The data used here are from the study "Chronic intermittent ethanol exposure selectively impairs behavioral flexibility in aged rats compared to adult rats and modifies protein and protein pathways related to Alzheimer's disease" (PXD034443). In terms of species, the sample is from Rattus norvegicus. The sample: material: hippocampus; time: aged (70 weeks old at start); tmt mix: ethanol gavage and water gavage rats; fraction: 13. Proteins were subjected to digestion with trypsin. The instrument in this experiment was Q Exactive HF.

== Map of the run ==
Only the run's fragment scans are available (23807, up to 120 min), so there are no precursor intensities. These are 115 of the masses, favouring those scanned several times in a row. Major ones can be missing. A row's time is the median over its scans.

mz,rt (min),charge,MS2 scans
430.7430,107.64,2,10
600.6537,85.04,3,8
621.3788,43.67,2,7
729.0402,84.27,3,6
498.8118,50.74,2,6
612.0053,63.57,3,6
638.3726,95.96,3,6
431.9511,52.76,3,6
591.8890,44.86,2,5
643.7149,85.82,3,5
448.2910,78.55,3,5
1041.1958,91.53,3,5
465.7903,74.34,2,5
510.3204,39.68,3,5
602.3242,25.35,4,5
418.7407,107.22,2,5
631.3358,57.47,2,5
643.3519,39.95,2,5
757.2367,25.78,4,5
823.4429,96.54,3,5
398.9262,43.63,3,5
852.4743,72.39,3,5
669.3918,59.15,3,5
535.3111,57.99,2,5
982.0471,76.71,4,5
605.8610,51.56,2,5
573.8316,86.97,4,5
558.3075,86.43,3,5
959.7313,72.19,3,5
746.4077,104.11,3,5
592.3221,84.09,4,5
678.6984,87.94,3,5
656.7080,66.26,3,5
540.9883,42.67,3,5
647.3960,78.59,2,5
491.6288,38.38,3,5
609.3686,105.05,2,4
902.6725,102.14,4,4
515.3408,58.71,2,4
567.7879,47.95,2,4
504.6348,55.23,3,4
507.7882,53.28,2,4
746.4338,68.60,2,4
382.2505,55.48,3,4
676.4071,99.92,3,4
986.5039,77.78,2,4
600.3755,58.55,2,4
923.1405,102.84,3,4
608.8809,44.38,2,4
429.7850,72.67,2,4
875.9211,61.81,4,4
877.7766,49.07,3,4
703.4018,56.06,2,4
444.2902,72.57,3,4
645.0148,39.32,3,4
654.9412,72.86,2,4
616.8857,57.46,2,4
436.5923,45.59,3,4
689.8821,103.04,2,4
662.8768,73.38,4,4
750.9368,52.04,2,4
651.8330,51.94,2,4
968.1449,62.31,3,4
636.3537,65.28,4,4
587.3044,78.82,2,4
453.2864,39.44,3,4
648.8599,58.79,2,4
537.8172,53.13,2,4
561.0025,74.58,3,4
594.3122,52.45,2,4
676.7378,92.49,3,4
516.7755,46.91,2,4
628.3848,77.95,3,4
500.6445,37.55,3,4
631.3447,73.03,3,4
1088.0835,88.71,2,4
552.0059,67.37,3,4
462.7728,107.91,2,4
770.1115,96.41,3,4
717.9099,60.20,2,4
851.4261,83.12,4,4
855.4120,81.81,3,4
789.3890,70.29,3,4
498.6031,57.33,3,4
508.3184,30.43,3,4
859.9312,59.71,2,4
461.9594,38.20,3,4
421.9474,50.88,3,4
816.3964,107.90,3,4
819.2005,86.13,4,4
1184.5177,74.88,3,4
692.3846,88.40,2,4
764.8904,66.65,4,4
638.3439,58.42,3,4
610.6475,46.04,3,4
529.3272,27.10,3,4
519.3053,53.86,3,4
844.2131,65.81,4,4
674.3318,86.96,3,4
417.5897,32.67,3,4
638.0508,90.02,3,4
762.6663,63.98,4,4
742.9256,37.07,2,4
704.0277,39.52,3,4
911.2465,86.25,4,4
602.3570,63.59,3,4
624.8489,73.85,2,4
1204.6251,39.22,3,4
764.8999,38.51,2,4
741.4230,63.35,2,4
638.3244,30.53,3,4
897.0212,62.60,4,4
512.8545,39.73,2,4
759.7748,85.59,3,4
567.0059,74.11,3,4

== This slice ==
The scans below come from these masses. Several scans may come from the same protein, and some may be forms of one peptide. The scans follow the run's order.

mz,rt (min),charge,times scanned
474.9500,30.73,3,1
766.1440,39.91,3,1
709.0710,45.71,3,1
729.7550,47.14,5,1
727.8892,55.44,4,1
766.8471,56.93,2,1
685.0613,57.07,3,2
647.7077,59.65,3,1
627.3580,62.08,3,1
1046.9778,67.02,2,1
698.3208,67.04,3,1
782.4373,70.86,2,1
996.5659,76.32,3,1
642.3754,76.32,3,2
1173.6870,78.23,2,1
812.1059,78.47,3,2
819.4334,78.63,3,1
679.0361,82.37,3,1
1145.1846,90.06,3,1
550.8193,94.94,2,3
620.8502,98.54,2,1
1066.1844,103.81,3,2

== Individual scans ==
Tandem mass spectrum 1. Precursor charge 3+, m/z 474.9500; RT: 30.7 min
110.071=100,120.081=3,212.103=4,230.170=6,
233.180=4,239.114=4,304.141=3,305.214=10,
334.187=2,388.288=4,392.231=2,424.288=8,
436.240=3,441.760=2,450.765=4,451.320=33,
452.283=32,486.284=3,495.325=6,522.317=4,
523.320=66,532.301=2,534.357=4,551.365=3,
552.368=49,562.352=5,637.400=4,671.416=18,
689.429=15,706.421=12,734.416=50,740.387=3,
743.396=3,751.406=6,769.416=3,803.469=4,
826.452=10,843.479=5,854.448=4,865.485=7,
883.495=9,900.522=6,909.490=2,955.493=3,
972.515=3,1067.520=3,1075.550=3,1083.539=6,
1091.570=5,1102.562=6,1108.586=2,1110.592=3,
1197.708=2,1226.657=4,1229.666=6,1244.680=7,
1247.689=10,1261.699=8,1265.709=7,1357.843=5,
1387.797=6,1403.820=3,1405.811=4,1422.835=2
Interpreted peaks: 110.07 immonium H | 523.32 b2 | 734.42 b4 | 552.37 y2 | 451.32 y1 | 452.28 b1 | 671.42 y3-H2O | 689.43 y3 | 706.42 a4 | 305.21 whole tag | 883.50 y5-NH3 | 424.29 a1 | 495.33 a2 | 900.52 y5 | 854.45 b5-NH3 | 212.10 PN internal | 803.47 y4 | 450.77 y5++ | 534.36 y2-H2O | 239.11 HT internal | 972.52 b6 | 955.49 b6-NH3 | 486.28 y6++ | 120.08 immonium F | 436.24 b5++ | 441.76 y5-H2O++ | 1422.84 p
Possible sequences:
1. (+304.21)-FAPNHTK(+304.21)	99%

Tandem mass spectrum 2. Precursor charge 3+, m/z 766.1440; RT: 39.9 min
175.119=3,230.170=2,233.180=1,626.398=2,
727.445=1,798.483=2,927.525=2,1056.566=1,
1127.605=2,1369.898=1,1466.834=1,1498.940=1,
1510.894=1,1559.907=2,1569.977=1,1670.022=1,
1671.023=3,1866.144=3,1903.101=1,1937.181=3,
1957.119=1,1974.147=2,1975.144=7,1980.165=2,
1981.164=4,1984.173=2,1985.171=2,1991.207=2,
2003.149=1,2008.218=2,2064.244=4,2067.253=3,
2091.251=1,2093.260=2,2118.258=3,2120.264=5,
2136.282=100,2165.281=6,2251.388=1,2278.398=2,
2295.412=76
Interpreted peaks: 175.12 y1 | 1671.02 b7 | 798.48 y8 | 626.40 y6 | 1991.21 b11-H2O | 927.53 y9 | 1559.91 y12 | 1127.61 y11 | 1498.94 b5 | 1569.98 b6 | 1056.57 y10 | 1369.90 b4 | 727.45 y7
Possible sequences:
1. (+304.21)-K(+304.21)K(+304.21)AEEATPVAALR	90%

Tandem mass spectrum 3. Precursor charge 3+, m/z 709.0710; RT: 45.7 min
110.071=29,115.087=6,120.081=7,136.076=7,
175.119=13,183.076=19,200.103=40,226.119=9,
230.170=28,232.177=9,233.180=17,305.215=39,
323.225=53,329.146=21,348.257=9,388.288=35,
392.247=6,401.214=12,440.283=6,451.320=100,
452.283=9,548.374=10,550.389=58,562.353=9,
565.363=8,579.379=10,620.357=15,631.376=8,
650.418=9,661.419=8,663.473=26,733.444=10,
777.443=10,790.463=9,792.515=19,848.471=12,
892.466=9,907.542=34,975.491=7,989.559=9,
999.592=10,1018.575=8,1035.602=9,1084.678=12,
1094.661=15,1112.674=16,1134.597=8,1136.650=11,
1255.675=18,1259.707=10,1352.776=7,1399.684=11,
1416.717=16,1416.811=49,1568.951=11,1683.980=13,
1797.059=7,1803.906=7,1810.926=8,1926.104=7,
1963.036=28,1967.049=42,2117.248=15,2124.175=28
Interpreted peaks: 451.32 y1 | 550.39 y2 | 200.10 b2 | 305.22 whole tag | 907.54 y5 | 663.47 y3 | 329.15 b3 | 183.08 b2-NH3 | 792.52 y4 | 1683.98 y9 | 1568.95 y8 | 1136.65 y7 | 777.44 DK(+304.21)TQ internal | 989.56 b6 | 1035.60 y6 | 790.46 ELDK(+304.21) internal | 1018.58 y6-NH3 | 661.42 LDK(+304.21) internal | 1797.06 y10 | 1926.10 y11
Possible sequences:
1. AQELDK(+304.21)TQDELVK(+304.21)	99%

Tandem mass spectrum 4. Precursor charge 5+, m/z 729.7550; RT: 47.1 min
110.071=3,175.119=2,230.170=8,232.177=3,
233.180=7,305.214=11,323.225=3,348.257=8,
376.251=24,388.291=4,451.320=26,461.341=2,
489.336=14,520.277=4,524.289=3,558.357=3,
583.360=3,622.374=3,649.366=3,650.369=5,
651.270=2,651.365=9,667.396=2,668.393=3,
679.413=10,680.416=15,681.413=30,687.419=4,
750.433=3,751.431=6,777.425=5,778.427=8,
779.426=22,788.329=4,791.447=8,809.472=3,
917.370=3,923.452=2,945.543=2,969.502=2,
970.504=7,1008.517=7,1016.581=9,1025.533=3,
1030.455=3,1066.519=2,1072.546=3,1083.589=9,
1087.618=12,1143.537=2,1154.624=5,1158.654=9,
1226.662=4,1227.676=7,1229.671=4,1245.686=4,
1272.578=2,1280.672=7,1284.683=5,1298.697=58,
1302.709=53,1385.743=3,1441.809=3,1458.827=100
Interpreted peaks: 1087.62 b9 | 305.21 whole tag | 1158.65 b10 | 1016.58 b8 | 1227.68 b11-H2O | 1245.69 b11 | 788.33 y6 | 110.07 immonium H | 1385.74 b13-H2O | 1030.46 y8 | 917.37 y7 | 651.27 y5 | 1272.58 y10 | 945.54 b7 | 1143.54 y9 | 175.12 y1
Possible sequences:
1. (+304.21)-RPAASSAAAASASASSPAGGGGEAQELLEHC(+57.02)GVC(+57.02)R	90%

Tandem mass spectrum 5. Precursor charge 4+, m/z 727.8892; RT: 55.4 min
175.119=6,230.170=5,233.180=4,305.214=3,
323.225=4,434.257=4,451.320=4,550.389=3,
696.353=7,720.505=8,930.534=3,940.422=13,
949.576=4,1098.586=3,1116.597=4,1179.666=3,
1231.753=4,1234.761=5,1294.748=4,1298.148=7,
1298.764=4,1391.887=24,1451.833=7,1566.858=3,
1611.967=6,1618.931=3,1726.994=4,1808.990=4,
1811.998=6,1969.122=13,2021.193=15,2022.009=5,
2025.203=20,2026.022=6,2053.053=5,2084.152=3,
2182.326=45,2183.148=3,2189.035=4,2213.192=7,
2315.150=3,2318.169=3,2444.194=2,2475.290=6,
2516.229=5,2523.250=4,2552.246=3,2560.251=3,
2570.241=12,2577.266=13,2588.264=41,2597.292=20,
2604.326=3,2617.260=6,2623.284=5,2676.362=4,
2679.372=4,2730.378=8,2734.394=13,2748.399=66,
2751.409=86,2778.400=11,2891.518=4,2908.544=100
Interpreted peaks: 2908.54 p | 1969.12 y11 | 940.42 b5 | 720.51 y3 | 696.35 b3 | 2213.19 y13 | 1611.97 y8 | 175.12 y1 | 2475.29 y15 | 949.58 y5 | 1726.99 y9 | 434.26 b1 | 2189.04 b13 | 305.21 whole tag | 2084.15 y12 | 1179.67 y7 | 1098.59 y13-NH3++ | 2604.33 b14-NH3
Possible sequences:
1. (+304.21)-EFDEDLEDK(+304.21)TENDK(+304.21)IR	99%

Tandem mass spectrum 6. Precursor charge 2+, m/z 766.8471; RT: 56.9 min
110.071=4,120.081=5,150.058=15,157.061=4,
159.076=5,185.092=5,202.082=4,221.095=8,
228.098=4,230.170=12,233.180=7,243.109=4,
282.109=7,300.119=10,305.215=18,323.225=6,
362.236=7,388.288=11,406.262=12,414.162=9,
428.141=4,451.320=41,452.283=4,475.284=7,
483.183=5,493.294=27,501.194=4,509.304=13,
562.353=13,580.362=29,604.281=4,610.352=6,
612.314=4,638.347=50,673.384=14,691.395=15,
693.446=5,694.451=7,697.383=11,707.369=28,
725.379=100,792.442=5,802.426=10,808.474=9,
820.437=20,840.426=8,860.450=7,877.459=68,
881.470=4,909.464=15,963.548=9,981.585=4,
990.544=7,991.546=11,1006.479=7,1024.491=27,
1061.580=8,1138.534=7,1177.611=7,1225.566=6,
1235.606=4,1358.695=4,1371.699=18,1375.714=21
Interpreted peaks: 725.38 b4 | 638.35 b3 | 707.37 b4-H2O | 1024.49 b7 | 305.22 whole tag | 909.46 b6 | 150.06 y1 | 509.30 b2 | 697.38 a4 | 300.12 PSD internal | 414.16 PSDN internal | 221.10 y2 | 362.24 b1 | 1138.53 b8 | 282.11 PSD-H2O internal | 1006.48 b7-H2O | 610.35 a3 | 1225.57 b9 | 120.08 immonium F | 501.19 PSDNS internal | 881.47 a6
Possible sequences:
1. (+304.21)-GFESPSDNSSAM	99%

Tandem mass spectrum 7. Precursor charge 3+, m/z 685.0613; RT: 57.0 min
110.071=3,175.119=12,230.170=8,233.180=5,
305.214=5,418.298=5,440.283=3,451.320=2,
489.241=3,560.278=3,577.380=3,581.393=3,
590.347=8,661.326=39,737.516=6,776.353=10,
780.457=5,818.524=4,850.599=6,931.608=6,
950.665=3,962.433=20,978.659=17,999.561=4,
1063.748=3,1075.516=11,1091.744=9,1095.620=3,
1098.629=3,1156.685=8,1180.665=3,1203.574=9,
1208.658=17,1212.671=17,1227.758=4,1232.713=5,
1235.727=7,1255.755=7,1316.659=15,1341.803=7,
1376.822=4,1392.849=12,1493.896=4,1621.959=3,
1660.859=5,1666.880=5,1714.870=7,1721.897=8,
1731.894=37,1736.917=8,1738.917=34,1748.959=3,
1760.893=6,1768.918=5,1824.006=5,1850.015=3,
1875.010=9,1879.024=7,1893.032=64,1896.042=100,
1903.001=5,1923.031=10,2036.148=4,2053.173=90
Interpreted peaks: 2053.17 p | 661.33 y6 | 962.43 y8 | 978.66 b3 | 1316.66 y11 | 175.12 y1 | 1392.85 b6 | 1075.52 y9 | 776.35 y7 | 1203.57 y10 | 1091.74 b4 | 737.52 b1 | 850.60 b2 | 305.21 whole tag | 1493.90 b7 | 560.28 y5 | 489.24 y4 | 1063.75 a4 | 950.67 a3 | 1621.96 b9
Possible sequences:
1. (+304.21)-K(+304.21)LQIWDTAGQER	55%
2. (+304.21)-K(+304.21)IQLWDTAGQER	30%
3. (+304.21)-K(+304.21)LQLWDTAGQER	15%
Mass alone cannot separate the I and L versions.

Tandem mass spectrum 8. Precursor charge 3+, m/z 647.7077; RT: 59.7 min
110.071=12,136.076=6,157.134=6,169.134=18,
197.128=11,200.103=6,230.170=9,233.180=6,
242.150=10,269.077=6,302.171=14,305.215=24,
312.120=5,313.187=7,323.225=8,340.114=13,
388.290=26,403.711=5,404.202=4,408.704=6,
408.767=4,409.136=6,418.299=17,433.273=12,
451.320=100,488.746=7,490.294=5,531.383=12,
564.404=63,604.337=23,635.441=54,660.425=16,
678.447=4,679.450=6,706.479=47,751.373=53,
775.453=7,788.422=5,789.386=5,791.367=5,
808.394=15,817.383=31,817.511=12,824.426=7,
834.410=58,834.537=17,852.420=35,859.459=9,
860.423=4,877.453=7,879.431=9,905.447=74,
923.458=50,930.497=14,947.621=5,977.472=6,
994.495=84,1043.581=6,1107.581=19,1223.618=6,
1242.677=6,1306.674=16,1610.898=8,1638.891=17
Interpreted peaks: 451.32 y1 | 994.50 b7 | 905.45 b6-H2O | 564.40 y2 | 834.41 b5-H2O | 635.44 y3 | 751.37 b4 | 923.46 b6 | 706.48 y4 | 852.42 b5 | 305.22 whole tag | 604.34 b3 | 1107.58 b8 | 834.54 y5 | 1306.67 b10 | 930.50 b7-CH4SO | 433.27 b1 | 817.51 y5-NH3 | 242.15 LQ internal | 859.46 b6-CH4SO | 824.43 a5 | 313.19 ALQ internal | 977.47 b7-NH3 | 1043.58 b8-CH4SO | 1242.68 b10-CH4SO | 200.10 QA internal | 788.42 b5-CH4SO | 947.62 y6 | 490.29 b2
Possible sequences:
1. (+304.21)-QGNM(+15.99)TAALQAALK(+304.21)	99%

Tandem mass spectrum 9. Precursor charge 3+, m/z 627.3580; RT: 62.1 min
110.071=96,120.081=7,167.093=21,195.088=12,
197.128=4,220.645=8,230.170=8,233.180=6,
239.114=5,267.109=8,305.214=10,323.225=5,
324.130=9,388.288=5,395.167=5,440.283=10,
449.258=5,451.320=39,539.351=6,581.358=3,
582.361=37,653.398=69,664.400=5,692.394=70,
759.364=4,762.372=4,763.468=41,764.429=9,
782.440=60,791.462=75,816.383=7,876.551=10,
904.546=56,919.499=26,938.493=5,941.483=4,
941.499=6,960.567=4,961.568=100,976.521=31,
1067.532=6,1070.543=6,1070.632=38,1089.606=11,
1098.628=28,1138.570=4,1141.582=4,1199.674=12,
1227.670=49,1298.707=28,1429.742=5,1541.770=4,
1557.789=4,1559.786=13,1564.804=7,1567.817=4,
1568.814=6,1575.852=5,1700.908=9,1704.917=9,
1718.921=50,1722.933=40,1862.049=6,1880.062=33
Interpreted peaks: 961.57 b6 | 110.07 immonium H | 791.46 b4 | 692.39 b3 | 653.40 y3 | 782.44 y4 | 904.55 b5 | 1227.67 b8 | 763.47 a4 | 451.32 y1 | 1070.63 a7 | 582.36 y2 | 1880.06 p | 976.52 y6 | 1098.63 b7 | 1298.71 b9 | 919.50 y5 | 167.09 GH-CO internal | 195.09 GH internal | 1199.67 a8 | 1089.61 y7 | 876.55 a5 | 305.21 whole tag | 324.13 GHE internal | 764.43 y4-H2O | 267.11 HE internal | 1429.74 b10 | 664.40 a3 | 239.11 HE-CO internal | 395.17 GHEA internal
Possible sequences:
1. (+304.21)-Q(-17.03)LYVLGHEAMK(+304.21)	70%
2. something else	30%

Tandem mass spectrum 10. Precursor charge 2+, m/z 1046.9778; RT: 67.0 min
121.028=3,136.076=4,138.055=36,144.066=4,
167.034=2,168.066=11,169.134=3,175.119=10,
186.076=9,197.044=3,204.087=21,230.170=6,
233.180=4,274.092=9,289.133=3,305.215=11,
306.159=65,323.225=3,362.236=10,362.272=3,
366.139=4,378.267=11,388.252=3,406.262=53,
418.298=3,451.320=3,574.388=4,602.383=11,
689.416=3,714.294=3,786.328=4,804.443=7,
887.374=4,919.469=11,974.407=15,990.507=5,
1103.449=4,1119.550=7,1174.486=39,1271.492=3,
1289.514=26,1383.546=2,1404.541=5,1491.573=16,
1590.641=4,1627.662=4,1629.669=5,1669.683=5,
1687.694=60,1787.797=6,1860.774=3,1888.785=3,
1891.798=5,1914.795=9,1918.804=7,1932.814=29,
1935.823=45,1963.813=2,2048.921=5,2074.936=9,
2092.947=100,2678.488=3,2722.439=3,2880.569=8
Interpreted peaks: 2092.95 p | 306.16 y2 | 1687.69 y15 | 406.26 b1 | 1174.49 y10 | 1289.51 y11 | 1491.57 y13 | 974.41 y8 | 919.47 b6 | 378.27 a1 | 602.38 b3 | 305.22 whole tag | 175.12 y1 | 804.44 b5 | 1119.55 b8 | 1787.80 b14 | 990.51 b7 | 1404.54 y12 | 1669.68 y15-H2O | 574.39 a3 | 786.33 y6 | 1103.45 y9 | 1590.64 y14 | 887.37 y7 | 289.13 y2-NH3 | 1271.49 y11-H2O | 689.42 b4
Possible sequences:
1. (+304.21)-TPVSDDAESTSMFDMR	99%

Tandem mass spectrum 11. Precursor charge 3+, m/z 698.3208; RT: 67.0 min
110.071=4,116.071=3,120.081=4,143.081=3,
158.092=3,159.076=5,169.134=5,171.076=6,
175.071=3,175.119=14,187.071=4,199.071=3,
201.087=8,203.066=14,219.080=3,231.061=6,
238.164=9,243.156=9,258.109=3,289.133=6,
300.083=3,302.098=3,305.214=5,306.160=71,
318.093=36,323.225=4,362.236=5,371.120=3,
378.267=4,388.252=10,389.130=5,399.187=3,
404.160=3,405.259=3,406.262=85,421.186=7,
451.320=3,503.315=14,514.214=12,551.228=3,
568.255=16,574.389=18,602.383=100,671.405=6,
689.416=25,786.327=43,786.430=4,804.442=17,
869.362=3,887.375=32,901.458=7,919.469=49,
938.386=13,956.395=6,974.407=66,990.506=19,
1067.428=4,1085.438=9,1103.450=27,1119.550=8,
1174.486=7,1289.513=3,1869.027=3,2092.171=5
Same neutral mass as scan 10, in a different charge state and at about the same time. The peaks in common include that scan's y1, y2, y6, y7, y8, y9, y10 and y11.
Interpreted peaks: 602.38 b3 | 406.26 b1 | 306.16 y2 | 974.41 y8 | 919.47 b6 | 786.33 y6 | 318.09 SDD internal | 887.38 y7 | 1103.45 y9 | 689.42 b4 | 990.51 b7 | 574.39 a3 | 804.44 b5 | 568.26 y4 | 175.12 y1 | 203.07 SD internal | 503.32 b2 | 514.21 PVSDD internal | 1085.44 y9-H2O | 201.09 AE internal | 1119.55 b8 | 1174.49 y10 | 421.19 y3 | 901.46 b6-H2O | 956.40 y8-H2O | 289.13 y2-NH3 | 671.41 b4-H2O | 231.06 DD internal | 159.08 DA-CO internal | 305.21 whole tag | 389.13 SDDA internal | 120.08 immonium F | 187.07 DA internal | 786.43 b5-H2O | 378.27 a1 | 158.09 y1-NH3 | 551.23 y4-NH3 | 404.16 y3-NH3 | 175.07 SD-CO internal | 869.36 y7-H2O | 1289.51 y11 | 219.08 SM internal | 300.08 SDD-H2O internal | 399.19 PVSD internal | 302.10 DDA internal
Possible sequences:
1. (+304.21)-TPVSDDAESTSMFDMR	99%

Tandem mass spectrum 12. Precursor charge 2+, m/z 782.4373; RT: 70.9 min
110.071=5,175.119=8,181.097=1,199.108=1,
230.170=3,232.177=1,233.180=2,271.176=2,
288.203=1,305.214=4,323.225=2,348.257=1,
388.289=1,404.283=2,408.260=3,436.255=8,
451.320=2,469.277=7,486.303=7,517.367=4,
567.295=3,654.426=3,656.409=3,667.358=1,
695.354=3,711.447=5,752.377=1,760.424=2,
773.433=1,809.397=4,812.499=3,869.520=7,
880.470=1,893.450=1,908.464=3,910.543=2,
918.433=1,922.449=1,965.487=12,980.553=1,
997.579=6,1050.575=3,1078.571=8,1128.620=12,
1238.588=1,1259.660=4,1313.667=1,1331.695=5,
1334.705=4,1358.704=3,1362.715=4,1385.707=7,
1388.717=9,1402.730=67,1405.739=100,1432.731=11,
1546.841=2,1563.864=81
Interpreted peaks: 1563.86 p | 965.49 b7 | 1128.62 y11 | 175.12 y1 | 1078.57 b8 | 436.26 b1 | 869.52 y9 | 486.30 y4 | 469.28 y4-NH3 | 997.58 y10 | 809.40 b5 | 305.21 whole tag | 567.30 b2 | 695.35 b3 | 908.46 b6 | 408.26 a1 | 656.41 y6 | 1050.58 a8 | 812.50 y8 | 271.18 y2-NH3 | 752.38 b4 | 773.43 p-H2O++ | 980.55 y10-NH3 | 667.36 a3 | 880.47 a6 | 288.20 y2
Possible sequences:
1. (+304.21)-MMQGGVGIPTIR	99%

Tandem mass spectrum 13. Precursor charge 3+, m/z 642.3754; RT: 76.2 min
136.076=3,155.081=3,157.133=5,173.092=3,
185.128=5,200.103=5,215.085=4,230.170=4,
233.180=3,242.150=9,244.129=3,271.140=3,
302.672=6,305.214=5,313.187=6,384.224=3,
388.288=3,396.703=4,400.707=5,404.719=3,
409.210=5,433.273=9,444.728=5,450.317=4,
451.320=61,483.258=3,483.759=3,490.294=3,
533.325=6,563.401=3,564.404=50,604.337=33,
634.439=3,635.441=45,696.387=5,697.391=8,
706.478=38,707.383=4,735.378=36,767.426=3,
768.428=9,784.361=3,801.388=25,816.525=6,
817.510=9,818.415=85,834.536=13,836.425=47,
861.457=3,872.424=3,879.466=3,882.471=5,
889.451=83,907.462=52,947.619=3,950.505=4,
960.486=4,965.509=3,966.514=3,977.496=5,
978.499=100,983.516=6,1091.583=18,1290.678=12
Relative to scan 8, the neutral mass is about 16.00 Da lighter. The peaks in common include scan 8's b2, b3, y1, y2, y3, y4, y5 and y6. Moved by the same mass: that scan's b4 to 735.38, b5 to 836.43, b6 to 907.46, b7 to 978.50, b8 to 1091.58.
Interpreted peaks: 978.50 b7 | 818.42 b5-H2O | 889.45 b6-H2O | 451.32 y1 | 907.46 b6 | 564.40 y2 | 836.43 b5 | 635.44 y3 | 706.48 y4 | 735.38 b4 | 604.34 b3 | 1091.58 b8 | 834.54 y5 | 1290.68 b10 | 242.15 LQ internal | 433.27 b1 | 817.51 y5-NH3 | 313.19 ALQ internal | 200.10 QA internal | 157.13 AL-CO internal | 185.13 AL internal | 305.21 whole tag | 960.49 b7-H2O | 950.51 a7 | 707.38 a4 | 490.29 b2 | 271.14 QAA internal | 155.08 TA-H2O internal | 879.47 a6 | 947.62 y6 | 244.13 TAA internal | 173.09 TA internal | 384.22 AALQ internal
Possible sequences:
1. (+304.21)-QGNMTAALQAALK(+304.21)	99%

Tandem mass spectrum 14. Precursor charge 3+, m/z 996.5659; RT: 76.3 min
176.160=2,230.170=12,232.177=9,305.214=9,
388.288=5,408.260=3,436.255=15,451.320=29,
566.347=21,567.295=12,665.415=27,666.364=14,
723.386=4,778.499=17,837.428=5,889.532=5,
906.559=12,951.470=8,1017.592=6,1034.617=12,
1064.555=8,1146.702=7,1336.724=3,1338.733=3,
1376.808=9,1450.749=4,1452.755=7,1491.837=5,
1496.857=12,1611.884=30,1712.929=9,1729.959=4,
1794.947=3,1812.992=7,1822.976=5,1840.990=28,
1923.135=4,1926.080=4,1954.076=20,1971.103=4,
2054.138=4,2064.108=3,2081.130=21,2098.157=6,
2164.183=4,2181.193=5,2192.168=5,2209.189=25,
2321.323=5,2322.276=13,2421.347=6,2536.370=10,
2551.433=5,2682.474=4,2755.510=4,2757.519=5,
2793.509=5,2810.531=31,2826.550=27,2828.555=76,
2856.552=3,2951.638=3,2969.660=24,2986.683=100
Interpreted peaks: 1611.88 b9 | 451.32 y1 | 1840.99 b11 | 665.42 y3 | 566.35 y2 | 1954.08 b12 | 778.50 y4 | 436.26 b1 | 666.36 b3 | 906.56 y5 | 567.30 b2 | 1496.86 b8 | 1034.62 y6 | 305.21 whole tag | 1712.93 b10 | 1376.81 y9 | 951.47 b6 | 1064.56 b7 | 1812.99 a11 | 1017.59 y6-NH3 | 2192.17 b14-H2O | 889.53 y5-NH3 | 837.43 b5 | 1822.98 b11-H2O | 1491.84 y10 | 1926.08 a12 | 723.39 b4 | 2064.11 b13-H2O | 408.26 a1
Possible sequences:
1. (+304.21)-MMVGNNLK(+304.21)DTQLQQIVDK(+304.21)	99%

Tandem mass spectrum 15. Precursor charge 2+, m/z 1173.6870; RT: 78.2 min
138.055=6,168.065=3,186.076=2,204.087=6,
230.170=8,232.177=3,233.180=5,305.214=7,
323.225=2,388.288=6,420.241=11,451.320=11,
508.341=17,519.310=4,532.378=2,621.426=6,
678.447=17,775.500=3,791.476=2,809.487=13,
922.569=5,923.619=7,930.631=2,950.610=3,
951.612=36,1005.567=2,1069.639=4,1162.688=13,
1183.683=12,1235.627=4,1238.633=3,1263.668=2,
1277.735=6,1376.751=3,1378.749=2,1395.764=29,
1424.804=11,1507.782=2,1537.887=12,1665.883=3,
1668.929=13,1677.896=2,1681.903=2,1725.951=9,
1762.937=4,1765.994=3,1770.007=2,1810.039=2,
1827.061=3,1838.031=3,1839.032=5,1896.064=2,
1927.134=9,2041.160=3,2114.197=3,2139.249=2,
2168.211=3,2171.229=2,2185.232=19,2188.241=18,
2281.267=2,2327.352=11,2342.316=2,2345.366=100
Interpreted peaks: 951.61 b3 | 1395.76 y10 | 678.45 y4 | 508.34 y2 | 1668.93 b9 | 809.49 y5 | 1183.68 y8 | 1537.89 b8 | 1424.80 b7 | 451.32 y1 | 420.24 b1 | 1725.95 b10 | 1927.13 y12 | 305.21 whole tag | 923.62 a3 | 621.43 y3 | 1277.74 b6 | 922.57 y6 | 1839.03 b11 | 519.31 b2 | 1069.64 y7 | 1810.04 y11-H2O | 1896.06 b12 | 532.38 VK(+304.21) internal
Possible sequences:
1. (+304.21)-DVK(+304.21)PDNFLMGLGK(+304.21)	99%

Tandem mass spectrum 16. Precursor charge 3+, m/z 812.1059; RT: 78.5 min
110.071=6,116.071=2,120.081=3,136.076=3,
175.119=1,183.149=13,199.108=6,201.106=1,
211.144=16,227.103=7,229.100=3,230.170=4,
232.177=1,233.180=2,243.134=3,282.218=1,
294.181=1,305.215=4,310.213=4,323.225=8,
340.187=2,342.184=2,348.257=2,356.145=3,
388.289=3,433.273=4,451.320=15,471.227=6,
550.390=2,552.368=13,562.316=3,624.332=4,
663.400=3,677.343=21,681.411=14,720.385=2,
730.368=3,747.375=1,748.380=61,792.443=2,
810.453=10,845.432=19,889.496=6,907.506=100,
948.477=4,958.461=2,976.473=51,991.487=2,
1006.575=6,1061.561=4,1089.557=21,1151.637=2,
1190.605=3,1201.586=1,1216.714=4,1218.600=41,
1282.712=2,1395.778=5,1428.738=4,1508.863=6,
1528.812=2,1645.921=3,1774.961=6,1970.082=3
Interpreted peaks: 907.51 y5 | 748.38 b4 | 976.47 b6 | 1218.60 b8 | 677.34 b3 | 1089.56 b7 | 845.43 b5 | 211.14 PL internal | 451.32 y1 | 681.41 y3 | 183.15 PL-CO internal | 552.37 y2 | 810.45 y4 | 227.10 EP internal | 1006.58 y6 | 889.50 y5-H2O | 471.23 PMIE internal | 199.11 EP-CO internal | 1216.71 y8 | 948.48 a6 | 1061.56 a7 | 305.22 whole tag | 310.21 PLV internal | 433.27 b1 | 1428.74 b10 | 356.15 PEE internal | 730.37 b4-H2O | 229.10 PM internal | 562.32 b2 | 243.13 IE internal | 663.40 y3-H2O | 1190.61 a8 | 720.39 a4 | 958.46 b6-H2O | 342.18 PMI internal | 340.19 IEP internal | 792.44 y4-H2O | 201.11 PM-CO internal
Possible sequences:
1. (+304.21)-QEDAPMIEPLVPEETK(+304.21)	99%

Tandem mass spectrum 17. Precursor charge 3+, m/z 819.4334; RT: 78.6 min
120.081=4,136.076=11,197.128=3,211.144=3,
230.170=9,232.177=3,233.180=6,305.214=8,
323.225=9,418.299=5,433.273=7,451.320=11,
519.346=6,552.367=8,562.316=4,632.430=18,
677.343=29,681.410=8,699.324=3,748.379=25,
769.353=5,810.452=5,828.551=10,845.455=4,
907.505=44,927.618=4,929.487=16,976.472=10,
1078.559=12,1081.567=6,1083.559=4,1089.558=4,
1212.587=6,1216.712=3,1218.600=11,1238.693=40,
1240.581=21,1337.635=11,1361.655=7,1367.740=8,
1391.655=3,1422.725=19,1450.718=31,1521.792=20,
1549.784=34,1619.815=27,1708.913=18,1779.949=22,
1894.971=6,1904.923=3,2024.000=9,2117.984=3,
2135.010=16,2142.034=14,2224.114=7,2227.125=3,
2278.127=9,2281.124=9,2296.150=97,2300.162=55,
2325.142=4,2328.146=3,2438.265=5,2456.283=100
Against scan 16, the neutral mass is about 21.98 Da heavier. Shared peaks include that scan's b6, b7, y1, y2, y3, y4, y5 and y8. Moved by the same mass: that scan's b8 to 1240.58, b10 to 1450.72.
Interpreted peaks: 2456.28 p | 907.51 y5 | 1549.78 b11 | 1450.72 b10 | 677.34 b3 | 748.38 b4 | 1779.95 y13 | 1240.58 b8 | 1521.79 a11 | 1422.73 a10 | 1708.91 y12 | 451.32 y1 | 1337.64 b9 | 976.47 b6 | 681.41 y3 | 552.37 y2 | 1367.74 y9 | 305.21 whole tag | 433.27 b1 | 1212.59 a8 | 1894.97 y14 | 810.45 y4 | 1089.56 b7 | 562.32 b2 | 1216.71 y8 | 1904.92 b14
Possible sequences:
1. (+304.21)-QEDAPMIEPLVPEETK(+304.21) with a sodium ion in place of a proton (+21.982 Da); the site is not settled	90%

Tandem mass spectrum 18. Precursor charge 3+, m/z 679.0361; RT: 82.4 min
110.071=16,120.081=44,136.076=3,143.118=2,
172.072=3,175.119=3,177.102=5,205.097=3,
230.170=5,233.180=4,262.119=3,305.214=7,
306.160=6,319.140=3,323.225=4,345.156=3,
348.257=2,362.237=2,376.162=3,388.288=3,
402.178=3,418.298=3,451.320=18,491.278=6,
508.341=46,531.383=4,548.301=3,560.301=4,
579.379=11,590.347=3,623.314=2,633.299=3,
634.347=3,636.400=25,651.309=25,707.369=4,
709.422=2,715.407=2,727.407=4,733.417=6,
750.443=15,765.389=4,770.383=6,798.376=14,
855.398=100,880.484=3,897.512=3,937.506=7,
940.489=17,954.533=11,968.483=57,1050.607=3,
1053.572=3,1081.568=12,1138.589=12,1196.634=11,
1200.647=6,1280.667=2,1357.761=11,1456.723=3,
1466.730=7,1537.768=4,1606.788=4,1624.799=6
Interpreted peaks: 855.40 b5 | 968.48 b6 | 508.34 y2 | 120.08 immonium F | 651.31 b3 | 636.40 y4 | 451.32 y1 | 940.49 a6 | 750.44 y5 | 798.38 b4 | 1081.57 b7 | 1138.59 b8 | 954.53 y7 | 579.38 y3 | 937.51 y7-NH3 | 305.21 whole tag | 491.28 b2 | 733.42 y5-NH3 | 770.38 a4 | 177.10 FG-CO internal | 897.51 y6 | 1456.72 b11 | 633.30 b3-H2O | 172.07 NG internal | 319.14 GFN internal | 880.48 y6-NH3 | 262.12 FN internal | 205.10 FG internal | 1053.57 a7 | 376.16 GFNG internal | 362.24 b1 | 623.31 a3
Possible sequences:
1. (+304.21)-GEC(+57.02)FGLLGFNGAGK(+304.21)	99%

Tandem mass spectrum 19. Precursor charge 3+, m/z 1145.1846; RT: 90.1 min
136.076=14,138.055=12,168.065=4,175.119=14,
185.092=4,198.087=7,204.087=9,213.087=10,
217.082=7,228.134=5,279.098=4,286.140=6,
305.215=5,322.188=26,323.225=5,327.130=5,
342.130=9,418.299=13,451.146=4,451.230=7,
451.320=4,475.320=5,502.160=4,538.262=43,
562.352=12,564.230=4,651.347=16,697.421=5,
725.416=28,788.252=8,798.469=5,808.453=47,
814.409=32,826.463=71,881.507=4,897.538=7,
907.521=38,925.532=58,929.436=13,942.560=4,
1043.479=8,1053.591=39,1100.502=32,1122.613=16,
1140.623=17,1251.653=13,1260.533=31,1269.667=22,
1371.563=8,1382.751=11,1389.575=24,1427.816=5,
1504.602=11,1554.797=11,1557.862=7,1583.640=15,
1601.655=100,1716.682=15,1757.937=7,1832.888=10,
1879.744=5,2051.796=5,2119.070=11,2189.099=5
Interpreted peaks: 1601.66 y13 | 826.46 b5 | 925.53 b6 | 808.45 b5-H2O | 538.26 y4 | 1053.59 b7 | 907.52 b6-H2O | 814.41 y6 | 1100.50 y9 | 1260.53 y10 | 725.42 b4 | 322.19 y2 | 1389.58 y11 | 1269.67 b9 | 1140.62 b8 | 1122.61 b8-H2O | 651.35 y5 | 1583.64 y13-H2O | 1716.68 y14 | 136.08 immonium Y | 175.12 y1 | 418.30 b1 | 1251.65 b9-H2O | 929.44 y7 | 562.35 b3 | 1554.80 b12 | 1504.60 y12 | 1382.75 b10 | 213.09 DP internal | 1832.89 b14 | 342.13 PDE internal | 1371.56 y11-H2O | 1043.48 y8 | 217.08 SE internal | 451.23 y3 | 897.54 a6 | 286.14 LGD internal | 475.32 b2 | 798.47 a5 | 228.13 VQ internal | 697.42 a4 | 2051.80 y17 | 1879.74 y15 | 305.22 whole tag | 279.10 DY internal | 502.16 PDEC(+57.02) internal | 451.15 GDYD internal | 185.09 DP-CO internal
Possible sequences:
1. (+304.21)-LGSYTVQSELGDYDPDEC(+57.02)GNDYISEFR	99%

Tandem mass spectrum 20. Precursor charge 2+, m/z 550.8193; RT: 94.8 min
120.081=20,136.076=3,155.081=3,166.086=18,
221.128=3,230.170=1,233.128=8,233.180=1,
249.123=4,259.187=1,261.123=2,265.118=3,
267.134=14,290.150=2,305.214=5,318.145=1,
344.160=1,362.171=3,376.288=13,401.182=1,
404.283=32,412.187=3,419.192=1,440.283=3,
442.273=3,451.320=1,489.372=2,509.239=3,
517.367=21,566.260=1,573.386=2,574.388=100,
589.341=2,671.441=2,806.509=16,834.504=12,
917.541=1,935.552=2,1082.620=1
Interpreted peaks: 574.39 b3 | 404.28 b1 | 517.37 b2 | 120.08 immonium F | 166.09 y1 | 806.51 a5 | 267.13 y2 | 376.29 a1 | 834.50 b5 | 233.13 PY-CO internal | 305.21 whole tag | 249.12 y2-H2O | 362.17 PYT internal | 136.08 immonium Y | 155.08 GP internal | 412.19 y3-H2O | 265.12 YT internal | 509.24 y4-H2O | 935.55 b6 | 261.12 PY internal | 489.37 a2 | 671.44 b4 | 566.26 y5-H2O | 344.16 PYT-H2O internal | 917.54 b6-H2O | 318.15 GPY internal | 419.19 GPYT internal
Possible sequences:
1. (+304.21)-VLGPYTF	99%

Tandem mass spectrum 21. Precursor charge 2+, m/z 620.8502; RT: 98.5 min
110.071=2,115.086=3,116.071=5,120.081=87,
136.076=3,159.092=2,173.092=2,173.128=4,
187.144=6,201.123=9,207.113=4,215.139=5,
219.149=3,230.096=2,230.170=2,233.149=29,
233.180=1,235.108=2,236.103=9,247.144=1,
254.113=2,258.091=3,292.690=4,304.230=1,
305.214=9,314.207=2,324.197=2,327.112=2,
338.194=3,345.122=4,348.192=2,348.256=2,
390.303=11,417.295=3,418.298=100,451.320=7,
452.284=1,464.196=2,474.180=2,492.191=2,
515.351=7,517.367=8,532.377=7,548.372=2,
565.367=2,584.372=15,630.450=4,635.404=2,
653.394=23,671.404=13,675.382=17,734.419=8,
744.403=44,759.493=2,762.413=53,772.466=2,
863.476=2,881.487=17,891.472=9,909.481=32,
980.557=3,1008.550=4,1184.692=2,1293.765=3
Interpreted peaks: 418.30 b1 | 120.08 immonium F | 762.41 b4 | 744.40 b4-H2O | 909.48 b5 | 233.15 y2 | 675.38 b3 | 881.49 a5 | 390.30 a1 | 201.12 VT internal | 305.21 whole tag | 891.47 b5-H2O | 734.42 a4 | 515.35 b2 | 215.14 y2-H2O | 207.11 SF-CO internal | 173.13 VT-CO internal | 1008.55 b6 | 345.12 PC(+57.02)S internal | 258.09 PC(+57.02) internal | 219.15 FV-CO internal | 980.56 a6 | 492.19 PC(+57.02)SF internal | 235.11 SF internal | 327.11 PC(+57.02)S-H2O internal | 314.21 y3-H2O | 348.19 FVT internal | 230.10 PC(+57.02)-CO internal | 247.14 FV internal
Possible sequences:
1. (+304.21)-LPC(+57.02)SFVTL	98%

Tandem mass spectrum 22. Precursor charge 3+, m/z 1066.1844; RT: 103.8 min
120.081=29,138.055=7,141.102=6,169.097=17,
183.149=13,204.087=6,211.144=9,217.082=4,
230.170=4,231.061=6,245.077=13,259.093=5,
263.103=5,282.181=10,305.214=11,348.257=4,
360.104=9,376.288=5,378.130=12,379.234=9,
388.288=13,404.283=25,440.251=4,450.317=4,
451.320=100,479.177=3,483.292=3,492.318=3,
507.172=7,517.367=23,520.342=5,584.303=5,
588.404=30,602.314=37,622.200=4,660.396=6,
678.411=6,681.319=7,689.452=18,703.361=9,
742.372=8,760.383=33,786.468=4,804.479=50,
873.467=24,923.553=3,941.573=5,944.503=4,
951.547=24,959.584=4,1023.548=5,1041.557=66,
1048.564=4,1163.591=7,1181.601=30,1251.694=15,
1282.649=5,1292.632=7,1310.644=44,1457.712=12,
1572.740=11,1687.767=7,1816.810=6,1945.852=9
Interpreted peaks: 451.32 y1 | 1041.56 y7 | 804.48 b5 | 1310.64 b9 | 602.31 y2 | 760.38 y4 | 1181.60 b8 | 588.40 b3 | 120.08 immonium F | 404.28 b1 | 951.55 b6 | 873.47 y5 | 517.37 b2 | 689.45 b4 | 169.10 PA internal | 1251.69 y9 | 245.08 DE internal | 183.15 PL-CO internal | 378.13 DFD internal | 1457.71 b10 | 305.21 whole tag | 1572.74 b11 | 282.18 LPA internal | 703.36 y3 | 360.10 DDE internal | 211.14 PL internal | 379.23 PLPA internal | 1945.85 b14 | 742.37 y4-H2O | 1163.59 b8-H2O | 1687.77 b12 | 507.17 FDDE internal | 1292.63 b9-H2O | 231.06 DD internal | 141.10 PA-CO internal | 1816.81 b13 | 584.30 y2-H2O | 1282.65 a9 | 259.09 EE internal | 1023.55 y7-H2O | 376.29 a1 | 263.10 DF internal | 1048.56 b7-H2O | 786.47 b5-H2O | 217.08 TD internal | 440.25 PAIGT internal | 944.50 y6 | 923.55 a6 | 479.18 TDFD internal | 492.32 PLPAI internal
Possible sequences:
1. (+304.21)-VLATDFDDEFDDEEPLPAIGTC(+47.98)K(+304.21)	90%

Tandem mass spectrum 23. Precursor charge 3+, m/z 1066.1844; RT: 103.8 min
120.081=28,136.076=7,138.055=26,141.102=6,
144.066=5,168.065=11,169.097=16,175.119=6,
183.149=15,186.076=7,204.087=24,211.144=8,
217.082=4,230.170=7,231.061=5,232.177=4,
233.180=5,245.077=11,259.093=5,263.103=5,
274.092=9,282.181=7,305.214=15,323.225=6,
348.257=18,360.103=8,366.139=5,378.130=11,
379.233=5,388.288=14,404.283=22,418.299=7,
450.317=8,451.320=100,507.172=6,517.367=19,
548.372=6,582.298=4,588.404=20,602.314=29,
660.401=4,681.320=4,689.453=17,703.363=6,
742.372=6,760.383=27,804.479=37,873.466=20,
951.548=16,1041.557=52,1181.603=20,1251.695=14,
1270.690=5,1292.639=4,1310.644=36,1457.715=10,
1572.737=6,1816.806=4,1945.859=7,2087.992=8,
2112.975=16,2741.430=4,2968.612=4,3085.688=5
Same precursor as scan 22 and at about the same time. Shared peaks include scan 22's b14, y1, y2, y3, y4, y5, y7 and y9.
Interpreted peaks: 451.32 y1 | 1041.56 y7 | 804.48 b5 | 1310.64 b9 | 602.31 y2 | 120.08 immonium F | 760.38 y4 | 404.28 b1 | 1181.60 b8 | 588.40 b3 | 873.47 y5 | 517.37 b2 | 689.45 b4 | 951.55 b6 | 169.10 PA internal | 2112.98 y16-H2O | 305.21 whole tag | 183.15 PL-CO internal | 1251.70 y9 | 245.08 DE internal | 378.13 DFD internal | 1457.72 b10 | 360.10 DDE internal | 211.14 PL internal | 1945.86 b14 | 282.18 LPA internal | 507.17 FDDE internal | 703.36 y3 | 141.10 PA-CO internal | 742.37 y4-H2O | 1572.74 b11 | 379.23 PLPA internal | 263.10 DF internal | 231.06 DD internal | 259.09 EE internal | 217.08 TD internal | 1816.81 b13 | 1292.64 b9-H2O
Possible sequences:
1. (+304.21)-VLATDFDDEFDDEEPLPAIGTC(+47.98)K(+304.21)	90%

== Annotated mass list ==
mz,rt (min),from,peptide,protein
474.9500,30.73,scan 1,(+304.21)-FAPNHTK(+304.21),Epb41l3
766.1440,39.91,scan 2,(+304.21)-K(+304.21)K(+304.21)AEEATPVAALR,Epb41l3
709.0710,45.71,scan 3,AQELDK(+304.21)TQDELVK(+304.21),Epb41l3
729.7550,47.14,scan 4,(+304.21)-RPAASSAAAASASASSPAGGGGEAQELLEHC(+57.02)GVC(+57.02)R,Trim28
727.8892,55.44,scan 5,(+304.21)-EFDEDLEDK(+304.21)TENDK(+304.21)IR,Septin3
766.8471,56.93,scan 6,(+304.21)-GFESPSDNSSAM,Arpc5
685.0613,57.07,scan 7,(+304.21)-K(+304.21)LQIWDTAGQER (I or L uncertain),Rab8b (or a close relative)
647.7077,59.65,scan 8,(+304.21)-QGNM(+15.99)TAALQAALK(+304.21),Arpc5
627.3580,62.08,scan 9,(+304.21)-Q(-17.03)LYVLGHEAMK(+304.21) (uncertain),"Uba1, if the peptide is right"
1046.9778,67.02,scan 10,(+304.21)-TPVSDDAESTSMFDMR,Limch1
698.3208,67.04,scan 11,(+304.21)-TPVSDDAESTSMFDMR,Limch1
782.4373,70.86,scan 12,(+304.21)-MMQGGVGIPTIR,Csnk1d
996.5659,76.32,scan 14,(+304.21)-MMVGNNLK(+304.21)DTQLQQIVDK(+304.21),Ppp3r1
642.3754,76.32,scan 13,(+304.21)-QGNMTAALQAALK(+304.21),Arpc5
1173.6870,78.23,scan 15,(+304.21)-DVK(+304.21)PDNFLMGLGK(+304.21),Csnk1d
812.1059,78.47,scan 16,(+304.21)-QEDAPMIEPLVPEETK(+304.21),Epb41l3
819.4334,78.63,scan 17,(+304.21)-QEDAPMIEPLVPEETK(+304.21) with a sodium ion in place of a proton (+21.982 Da) (unlocalised),Epb41l3
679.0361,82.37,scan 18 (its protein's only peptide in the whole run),(+304.21)-GEC(+57.02)FGLLGFNGAGK(+304.21),Abca3 (rests on one peptide)
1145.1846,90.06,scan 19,(+304.21)-LGSYTVQSELGDYDPDEC(+57.02)GNDYISEFR,Epb41l3
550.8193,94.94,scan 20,(+304.21)-VLGPYTF,Uba1
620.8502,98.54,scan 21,(+304.21)-LPC(+57.02)SFVTL,Epb41l3
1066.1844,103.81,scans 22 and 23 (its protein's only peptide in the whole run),(+304.21)-VLATDFDDEFDDEEPLPAIGTC(+47.98)K(+304.21),Fnbp1 (rests on one peptide)

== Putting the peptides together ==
- Scans 1, 2, 3, 16, 17, 19 and 21: 6 peptides of Erythrocyte membrane protein band 4.1-like 3 (Epb41l3, A6KF70). These scans cover residues 221-228, 231-264, 507-519, 734-746 and 786-801 of its 1105 residues.
- Scans 6, 8 and 13: 2 peptides of Actin-related protein 2/3 complex subunit 5 (Arpc5, Q4KLF8). These scans cover residues 48-60 and 113-124 of its 151 residues.
- Scans 12 and 15: 2 peptides of Casein kinase I isoform delta (Csnk1d, Q06486). These scans cover residues 58-69 and 128-140 of its 415 residues.